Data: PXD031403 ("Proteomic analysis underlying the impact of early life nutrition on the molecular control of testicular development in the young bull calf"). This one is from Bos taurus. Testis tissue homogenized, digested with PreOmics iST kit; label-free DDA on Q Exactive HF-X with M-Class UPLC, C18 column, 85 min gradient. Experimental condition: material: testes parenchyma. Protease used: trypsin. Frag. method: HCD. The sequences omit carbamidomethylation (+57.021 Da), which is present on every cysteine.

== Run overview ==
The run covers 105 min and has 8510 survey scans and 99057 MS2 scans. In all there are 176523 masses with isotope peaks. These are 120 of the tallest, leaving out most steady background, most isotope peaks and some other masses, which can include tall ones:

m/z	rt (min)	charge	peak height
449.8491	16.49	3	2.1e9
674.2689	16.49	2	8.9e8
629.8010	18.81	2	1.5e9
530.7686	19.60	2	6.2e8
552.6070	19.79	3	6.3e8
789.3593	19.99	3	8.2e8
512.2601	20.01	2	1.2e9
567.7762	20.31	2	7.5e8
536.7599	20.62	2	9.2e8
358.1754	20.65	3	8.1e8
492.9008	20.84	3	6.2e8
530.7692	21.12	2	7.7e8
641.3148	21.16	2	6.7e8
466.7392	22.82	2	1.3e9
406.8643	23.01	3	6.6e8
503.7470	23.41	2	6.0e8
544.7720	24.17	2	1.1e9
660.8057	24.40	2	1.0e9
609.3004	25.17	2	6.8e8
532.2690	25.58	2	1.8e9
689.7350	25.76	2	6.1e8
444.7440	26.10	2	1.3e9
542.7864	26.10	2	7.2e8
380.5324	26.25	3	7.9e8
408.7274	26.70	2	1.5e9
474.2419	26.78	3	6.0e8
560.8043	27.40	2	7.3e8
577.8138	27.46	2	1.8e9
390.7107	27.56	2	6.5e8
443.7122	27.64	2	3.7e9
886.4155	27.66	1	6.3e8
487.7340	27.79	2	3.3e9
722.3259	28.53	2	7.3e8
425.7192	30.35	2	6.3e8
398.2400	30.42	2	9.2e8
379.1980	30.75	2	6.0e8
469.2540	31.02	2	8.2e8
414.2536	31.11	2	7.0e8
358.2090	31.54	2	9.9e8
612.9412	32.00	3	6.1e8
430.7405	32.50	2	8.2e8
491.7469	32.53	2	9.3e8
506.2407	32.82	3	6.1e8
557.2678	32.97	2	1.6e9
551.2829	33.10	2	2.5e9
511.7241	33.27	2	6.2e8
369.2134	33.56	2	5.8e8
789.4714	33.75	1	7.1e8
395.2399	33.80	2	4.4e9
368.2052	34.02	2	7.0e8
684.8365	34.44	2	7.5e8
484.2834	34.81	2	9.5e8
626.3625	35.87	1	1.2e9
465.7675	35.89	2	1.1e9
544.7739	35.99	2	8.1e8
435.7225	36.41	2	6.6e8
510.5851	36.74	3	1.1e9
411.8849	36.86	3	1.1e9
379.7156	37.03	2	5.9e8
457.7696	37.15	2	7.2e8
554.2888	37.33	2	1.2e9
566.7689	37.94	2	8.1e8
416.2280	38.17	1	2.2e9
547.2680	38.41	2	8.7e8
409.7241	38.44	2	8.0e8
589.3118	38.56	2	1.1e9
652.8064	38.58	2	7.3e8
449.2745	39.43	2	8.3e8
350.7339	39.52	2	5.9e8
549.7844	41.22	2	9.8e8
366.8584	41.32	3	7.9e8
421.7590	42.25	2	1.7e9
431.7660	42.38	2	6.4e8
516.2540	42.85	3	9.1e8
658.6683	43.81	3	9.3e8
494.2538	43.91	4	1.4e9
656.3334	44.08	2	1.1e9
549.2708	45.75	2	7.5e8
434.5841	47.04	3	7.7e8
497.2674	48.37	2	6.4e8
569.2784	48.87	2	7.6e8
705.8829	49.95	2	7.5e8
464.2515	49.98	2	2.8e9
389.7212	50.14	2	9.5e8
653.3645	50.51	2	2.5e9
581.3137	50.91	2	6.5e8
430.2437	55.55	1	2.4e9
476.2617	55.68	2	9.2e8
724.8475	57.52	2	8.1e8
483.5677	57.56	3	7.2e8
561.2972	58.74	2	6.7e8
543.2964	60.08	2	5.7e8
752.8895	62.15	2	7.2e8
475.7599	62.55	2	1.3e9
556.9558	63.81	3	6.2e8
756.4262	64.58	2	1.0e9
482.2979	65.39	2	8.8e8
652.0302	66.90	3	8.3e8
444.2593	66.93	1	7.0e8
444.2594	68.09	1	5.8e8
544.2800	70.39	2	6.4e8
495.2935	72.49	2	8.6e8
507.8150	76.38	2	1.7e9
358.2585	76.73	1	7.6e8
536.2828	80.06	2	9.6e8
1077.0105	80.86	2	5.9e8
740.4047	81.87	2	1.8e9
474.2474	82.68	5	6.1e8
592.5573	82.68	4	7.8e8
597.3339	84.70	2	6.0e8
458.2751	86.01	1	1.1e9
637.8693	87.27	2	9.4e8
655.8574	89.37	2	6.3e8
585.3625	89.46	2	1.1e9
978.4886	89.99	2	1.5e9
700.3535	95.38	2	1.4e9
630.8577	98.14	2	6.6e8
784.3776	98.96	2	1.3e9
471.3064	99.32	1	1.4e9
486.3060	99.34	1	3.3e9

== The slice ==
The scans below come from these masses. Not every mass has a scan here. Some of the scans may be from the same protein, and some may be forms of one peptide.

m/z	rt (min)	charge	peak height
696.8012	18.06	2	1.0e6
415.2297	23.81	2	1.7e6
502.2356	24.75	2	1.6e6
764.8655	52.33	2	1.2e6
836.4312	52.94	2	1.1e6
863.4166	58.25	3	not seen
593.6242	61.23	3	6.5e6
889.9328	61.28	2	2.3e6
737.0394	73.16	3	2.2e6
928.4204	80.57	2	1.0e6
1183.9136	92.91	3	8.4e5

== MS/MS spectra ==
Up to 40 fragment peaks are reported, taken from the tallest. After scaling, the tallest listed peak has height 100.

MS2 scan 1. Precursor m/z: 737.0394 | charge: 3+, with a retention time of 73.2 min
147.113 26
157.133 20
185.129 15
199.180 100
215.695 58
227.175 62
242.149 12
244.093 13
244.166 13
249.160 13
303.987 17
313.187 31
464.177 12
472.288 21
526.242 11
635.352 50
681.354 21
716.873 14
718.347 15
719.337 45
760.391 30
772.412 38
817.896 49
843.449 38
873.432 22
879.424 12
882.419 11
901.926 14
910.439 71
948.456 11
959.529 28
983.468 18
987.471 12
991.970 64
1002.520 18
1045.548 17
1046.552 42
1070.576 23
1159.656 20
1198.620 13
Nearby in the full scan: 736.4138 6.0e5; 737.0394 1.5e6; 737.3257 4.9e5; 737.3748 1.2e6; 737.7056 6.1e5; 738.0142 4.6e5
Fragment matches: 472.288 -> y4; 635.352 -> y5; 772.412 -> y6; 843.449 -> y7; 1070.576 -> y9; 1198.620 -> y10; 681.354 -> y11(2+); 716.873 -> y12(2+); 760.391 -> y13(2+); 817.896 -> y14(2+); 910.439 -> y16(2+); 991.970 -> y17(2+); 227.175 -> b2; 901.926 -> y16-NH3(2+); 983.468 -> y17-NH3(2+); 987.471 -> b17-NH3(2+); 199.180 -> a2; 157.133 -> internal-IA-CO; 185.129 -> internal-IA; 244.093 -> internal-QD; 464.177 -> internal-YGQD
Rank 1: LLYGQDSAYQNIAHYRPIS, firm, 99%
Protein: EMD protein (EMD, Q3SX08)

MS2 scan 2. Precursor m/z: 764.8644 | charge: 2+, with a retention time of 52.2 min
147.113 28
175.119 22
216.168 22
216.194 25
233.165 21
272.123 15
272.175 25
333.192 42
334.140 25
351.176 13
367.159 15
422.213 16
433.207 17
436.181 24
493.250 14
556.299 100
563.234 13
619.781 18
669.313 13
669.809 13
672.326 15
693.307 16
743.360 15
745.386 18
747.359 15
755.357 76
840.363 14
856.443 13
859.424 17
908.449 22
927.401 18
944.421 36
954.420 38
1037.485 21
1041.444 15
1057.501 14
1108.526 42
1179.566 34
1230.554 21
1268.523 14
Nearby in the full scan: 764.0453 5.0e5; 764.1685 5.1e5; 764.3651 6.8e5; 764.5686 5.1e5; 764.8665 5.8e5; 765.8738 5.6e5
Fragment matches: 175.119 -> y1; 556.299 -> y4; 944.421 -> y8; 1057.501 -> y9; 927.401 -> y8-NH3; 367.159 -> b4-NH3; 840.363 -> b9-NH3; 954.420 -> b10-H2O; 755.357 -> parent-H2O(2+)
Rank 1: QPSASLSDADPFHR via the M+1 peak, fair, 80%
Protein: EMD protein (EMD, Q3SX08), if the peptide is right

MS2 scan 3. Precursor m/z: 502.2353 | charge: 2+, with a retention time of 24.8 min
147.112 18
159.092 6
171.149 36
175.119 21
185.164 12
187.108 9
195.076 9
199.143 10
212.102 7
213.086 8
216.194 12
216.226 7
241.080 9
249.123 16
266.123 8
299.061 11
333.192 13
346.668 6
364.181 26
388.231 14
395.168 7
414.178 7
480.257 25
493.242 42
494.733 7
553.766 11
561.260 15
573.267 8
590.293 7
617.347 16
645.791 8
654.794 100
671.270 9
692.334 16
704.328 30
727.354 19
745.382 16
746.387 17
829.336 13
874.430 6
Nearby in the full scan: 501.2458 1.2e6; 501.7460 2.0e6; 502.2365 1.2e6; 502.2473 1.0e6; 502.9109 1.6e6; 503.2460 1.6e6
Fragment matches: 147.112 -> y1; 333.192 -> y2; 590.293 -> y4; 727.354 -> y5; 364.181 -> y5(2+); 414.178 -> b3; 671.270 -> b5; 573.267 -> y4-NH3; 249.123 -> a2; 395.168 -> internal-EHQ; 159.092 -> Imm-W
Rank 1: FEHQEWK, firm, 98%
Protein: Signal recognition particle subunit SRP68 (SRP68, A0A3Q1LNK7)

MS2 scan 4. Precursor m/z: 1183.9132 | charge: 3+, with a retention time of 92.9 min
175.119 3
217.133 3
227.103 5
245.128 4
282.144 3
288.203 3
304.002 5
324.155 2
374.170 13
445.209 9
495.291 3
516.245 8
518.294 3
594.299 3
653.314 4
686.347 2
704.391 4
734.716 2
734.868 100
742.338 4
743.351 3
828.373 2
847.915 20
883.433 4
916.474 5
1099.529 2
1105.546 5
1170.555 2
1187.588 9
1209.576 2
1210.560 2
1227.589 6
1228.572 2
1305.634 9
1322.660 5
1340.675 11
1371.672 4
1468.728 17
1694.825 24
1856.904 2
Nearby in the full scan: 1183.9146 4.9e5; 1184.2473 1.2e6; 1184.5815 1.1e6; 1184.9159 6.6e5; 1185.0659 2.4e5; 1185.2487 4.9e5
Fragment matches: 175.119 -> y1; 288.203 -> y2; 518.294 -> y4; 704.391 -> y6; 916.474 -> y8; 1187.588 -> y11; 594.299 -> y11(2+); 1371.672 -> y13; 686.347 -> y13(2+); 1468.728 -> y14; 734.868 -> y14(2+); 1694.825 -> y16; 847.915 -> y16(2+); 883.433 -> y17(2+); 1099.529 -> b10; 1170.555 -> b11; 1227.589 -> b12; 1340.675 -> b13; 495.291 -> b5-H2O; 1209.576 -> b12-H2O; 1210.560 -> b12-NH3; 1322.660 -> b13-H2O; 217.133 -> internal-PF-CO; 227.103 -> internal-PE; 245.128 -> internal-PF; 282.144 -> internal-PPS; 324.155 -> internal-PEP; 374.170 -> internal-PFE; 445.209 -> internal-PFEA; 516.245 -> internal-PFEAA
Rank 1: QVVSVVQDEDAGLPFEAAPEPPSPSSPDSVTELR, good, 90%
Protein: Protein Niban 2 (NIBAN2, A0AAA9RW37)

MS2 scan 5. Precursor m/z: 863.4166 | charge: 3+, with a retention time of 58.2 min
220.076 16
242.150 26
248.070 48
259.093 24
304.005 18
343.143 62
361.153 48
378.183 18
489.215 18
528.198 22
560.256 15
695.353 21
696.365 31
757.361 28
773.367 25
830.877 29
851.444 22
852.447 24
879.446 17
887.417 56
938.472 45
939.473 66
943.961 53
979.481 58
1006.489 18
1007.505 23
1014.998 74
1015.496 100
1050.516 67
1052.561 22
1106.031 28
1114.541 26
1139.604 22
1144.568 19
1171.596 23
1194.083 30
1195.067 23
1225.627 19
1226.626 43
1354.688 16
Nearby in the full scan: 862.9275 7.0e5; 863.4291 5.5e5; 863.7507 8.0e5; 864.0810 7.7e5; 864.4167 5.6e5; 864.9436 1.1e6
Fragment matches: 879.446 -> y8; 1007.505 -> y9; 773.367 -> y14(2+); 830.877 -> y15(2+); 887.417 -> y16(2+); 943.961 -> y17(2+); 979.481 -> y18(2+); 1014.998 -> y19(2+); 1050.516 -> y20(2+); 1114.541 -> y21(2+); 248.070 -> b2; 361.153 -> b3; 489.215 -> b4; 560.256 -> b5; 1144.568 -> b11; 1006.489 -> y19-NH3(2+); 1106.031 -> y21-NH3(2+); 343.143 -> b3-H2O; 220.076 -> a2; 242.150 -> internal-LQ; 1015.496 -> y19(2+) iso1
Rank 1: CSLQAAAILDTNDAHQTETSSQVK, firm, 99%
Protein: Signal recognition particle subunit SRP68 (SRP68, A0A3Q1LNK7)

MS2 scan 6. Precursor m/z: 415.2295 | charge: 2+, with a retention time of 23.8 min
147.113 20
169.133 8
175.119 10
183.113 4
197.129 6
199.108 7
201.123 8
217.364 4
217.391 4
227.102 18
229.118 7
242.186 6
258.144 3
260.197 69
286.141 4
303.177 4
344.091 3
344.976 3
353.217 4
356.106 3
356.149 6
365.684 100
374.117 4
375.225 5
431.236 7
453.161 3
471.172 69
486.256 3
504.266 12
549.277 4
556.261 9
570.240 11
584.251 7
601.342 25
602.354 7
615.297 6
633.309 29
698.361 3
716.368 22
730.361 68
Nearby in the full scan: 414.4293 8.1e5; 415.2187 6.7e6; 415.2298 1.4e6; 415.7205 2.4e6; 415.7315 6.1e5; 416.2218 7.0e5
Fragment matches: 175.119 -> y1; 303.177 -> y2; 431.236 -> y3; 601.342 -> y5; 716.368 -> y6; 229.118 -> b2; 286.141 -> b3; 698.361 -> y6-H2O; 201.123 -> a2; 258.144 -> a3
Rank 1: LDGLQQR, firm, 99%
Protein: Protein Niban 2 (NIBAN2, A0AAA9RW37)
Probable second peptide in the scan: VPEEDLK (2+, m/z 415.22): 147.113 -> y1; 197.129 -> b2; 260.197 -> y2; 375.225 -> y3; 504.266 -> y4; 570.240 -> b5; 633.309 -> y5; 730.361 -> y6

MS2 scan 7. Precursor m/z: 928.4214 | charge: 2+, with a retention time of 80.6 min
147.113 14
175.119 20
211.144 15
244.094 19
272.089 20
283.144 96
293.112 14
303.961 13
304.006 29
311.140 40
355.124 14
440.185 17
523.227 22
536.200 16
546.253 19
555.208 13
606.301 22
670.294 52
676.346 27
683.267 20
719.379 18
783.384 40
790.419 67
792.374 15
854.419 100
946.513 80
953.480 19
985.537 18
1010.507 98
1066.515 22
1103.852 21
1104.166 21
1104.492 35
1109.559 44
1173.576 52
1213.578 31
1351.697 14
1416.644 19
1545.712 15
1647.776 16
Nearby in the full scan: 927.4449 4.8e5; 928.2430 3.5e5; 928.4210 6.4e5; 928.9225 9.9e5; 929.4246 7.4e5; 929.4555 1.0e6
Fragment matches: 175.119 -> y1; 523.227 -> y4; 670.294 -> y5; 783.384 -> y6; 854.419 -> y7; 953.480 -> y8; 1010.507 -> y9; 1173.576 -> y10; 1416.644 -> y12; 1545.712 -> y13; 311.140 -> b2; 440.185 -> b3; 555.208 -> b4; 683.267 -> b5; 606.301 -> y5-CH4SO; 719.379 -> y6-CH4SO; 790.419 -> y7-CH4SO; 946.513 -> y9-CH4SO; 283.144 -> a2; 244.094 -> internal-DQ; 293.112 -> internal-YE; 536.200 -> internal-YEDQ
Rank 1: FYEDQYGVALFNSM(ox)R, firm, 99%
Protein: Protein Niban 2 (NIBAN2, A0AAA9RW37)

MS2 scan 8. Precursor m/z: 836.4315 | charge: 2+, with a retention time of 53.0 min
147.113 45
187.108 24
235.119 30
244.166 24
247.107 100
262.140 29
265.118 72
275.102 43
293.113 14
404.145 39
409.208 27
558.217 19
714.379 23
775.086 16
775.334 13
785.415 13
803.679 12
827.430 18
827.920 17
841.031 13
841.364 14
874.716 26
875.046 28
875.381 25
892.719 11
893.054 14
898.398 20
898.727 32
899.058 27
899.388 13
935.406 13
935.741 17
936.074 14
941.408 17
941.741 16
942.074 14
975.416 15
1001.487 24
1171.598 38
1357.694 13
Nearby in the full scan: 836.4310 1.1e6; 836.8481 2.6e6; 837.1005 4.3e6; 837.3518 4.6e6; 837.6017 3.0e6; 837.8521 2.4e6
Fragment matches: 147.113 -> y1; 714.379 -> y7; 785.415 -> y8; 1001.487 -> y10; 1171.598 -> y12; 1357.694 -> y14; 827.430 -> parent-H2O(2+); 827.920 -> parent-NH3(2+)
Rank 1: QSVSVGLSEAPNGDIAK, good, 90%
Protein: ATP-dependent RNA helicase (DDX18, F1N533)

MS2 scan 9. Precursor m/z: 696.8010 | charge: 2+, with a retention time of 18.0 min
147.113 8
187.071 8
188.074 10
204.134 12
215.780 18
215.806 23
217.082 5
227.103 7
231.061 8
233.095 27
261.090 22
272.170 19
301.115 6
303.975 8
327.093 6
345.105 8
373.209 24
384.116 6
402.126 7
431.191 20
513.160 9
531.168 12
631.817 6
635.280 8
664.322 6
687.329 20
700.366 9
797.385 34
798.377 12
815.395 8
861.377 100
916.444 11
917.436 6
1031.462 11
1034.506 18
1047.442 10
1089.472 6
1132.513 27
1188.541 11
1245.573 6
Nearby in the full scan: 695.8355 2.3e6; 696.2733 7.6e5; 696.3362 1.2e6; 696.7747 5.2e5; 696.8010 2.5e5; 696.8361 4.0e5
Fragment matches: 147.113 -> y1; 373.209 -> y3; 700.366 -> y6; 815.395 -> y7; 916.444 -> y8; 1031.462 -> y9; 1132.513 -> y10; 261.090 -> b2; 797.385 -> y7-H2O; 798.377 -> y7-NH3; 233.095 -> a2
Rank 1: METDTDAQQPEK, firm, 99%
Protein: SWI/SNF related, matrix associated, actin dependent regulator of chromatin subfamily c member 1 (SMARCC1, F1MYU1)
Probable second peptide in the scan: DDGGGEPESM(ox)EPR (2+, m/z 696.27): 231.061 -> b2; 272.170 -> y2; 345.105 -> b4; 402.126 -> b5; 531.168 -> b6; 635.280 -> y5; 861.377 -> y7; 1047.442 -> y9

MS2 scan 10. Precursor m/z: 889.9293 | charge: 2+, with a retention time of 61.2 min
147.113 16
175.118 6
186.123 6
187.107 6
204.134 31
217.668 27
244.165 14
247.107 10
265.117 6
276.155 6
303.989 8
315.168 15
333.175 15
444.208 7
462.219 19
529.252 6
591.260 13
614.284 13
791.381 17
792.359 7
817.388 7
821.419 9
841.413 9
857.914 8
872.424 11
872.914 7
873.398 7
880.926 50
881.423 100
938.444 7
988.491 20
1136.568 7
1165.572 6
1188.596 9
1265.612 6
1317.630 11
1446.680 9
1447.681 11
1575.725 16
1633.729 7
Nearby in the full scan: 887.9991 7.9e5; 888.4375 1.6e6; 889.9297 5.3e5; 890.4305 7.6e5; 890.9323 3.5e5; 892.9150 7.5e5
Fragment matches: 147.113 -> y1; 204.134 -> y2; 333.175 -> y3; 462.219 -> y4; 591.260 -> y5; 791.381 -> y7; 938.444 -> y8; 1165.572 -> y10; 614.284 -> b5; 841.413 -> b7; 988.491 -> b8; 1188.596 -> b10; 1317.630 -> b11; 1446.680 -> b12; 1575.725 -> b13; 186.123 -> y2-H2O; 187.107 -> y2-NH3; 315.168 -> y3-H2O; 444.208 -> y4-H2O; 817.388 -> y14-NH3(2+); 529.252 -> b9-H2O(2+); 880.926 -> parent-H2O(2+); 881.423 -> parent-NH3(2+); 1447.681 -> b12 iso1
Rank 1: QVRDDNLFSLEEEGK, firm, 99%
Protein: EMD protein (EMD, Q3SX08)

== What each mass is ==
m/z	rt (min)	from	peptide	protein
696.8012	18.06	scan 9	METDTDAQQPEK	SMARCC1
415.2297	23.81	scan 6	LDGLQQR	NIBAN2
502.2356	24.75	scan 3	FEHQEWK	SRP68
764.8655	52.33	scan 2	QPSASLSDADPFHR via the M+1 peak (uncertain)	EMD, if the peptide is right
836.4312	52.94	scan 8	QSVSVGLSEAPNGDIAK	DDX18
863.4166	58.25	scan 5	CSLQAAAILDTNDAHQTETSSQVK	SRP68
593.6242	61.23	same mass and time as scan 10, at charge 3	QVRDDNLFSLEEEGK	EMD
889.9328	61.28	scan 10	QVRDDNLFSLEEEGK	EMD
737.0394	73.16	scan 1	LLYGQDSAYQNIAHYRPIS	EMD
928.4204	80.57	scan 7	FYEDQYGVALFNSM(ox)R	NIBAN2
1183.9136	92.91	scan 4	QVVSVVQDEDAGLPFEAAPEPPSPSSPDSVTELR	NIBAN2

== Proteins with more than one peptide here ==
- Scans 1 and 10: 2 peptides of EMD protein (EMD, Q3SX08). These scans cover residues 134-148 and 153-171 of its 261 residues. Scan 2 may belong here too.
- Scans 3 and 5: 2 peptides of Signal recognition particle subunit SRP68 (SRP68, A0A3Q1LNK7). These scans cover residues 199-205 and 525-548 of its 626 residues.
- Scans 4, 6 and 7: 3 peptides of Protein Niban 2 (NIBAN2, A0AAA9RW37). These scans cover residues 171-185, 554-560 and 760-793 of its 885 residues.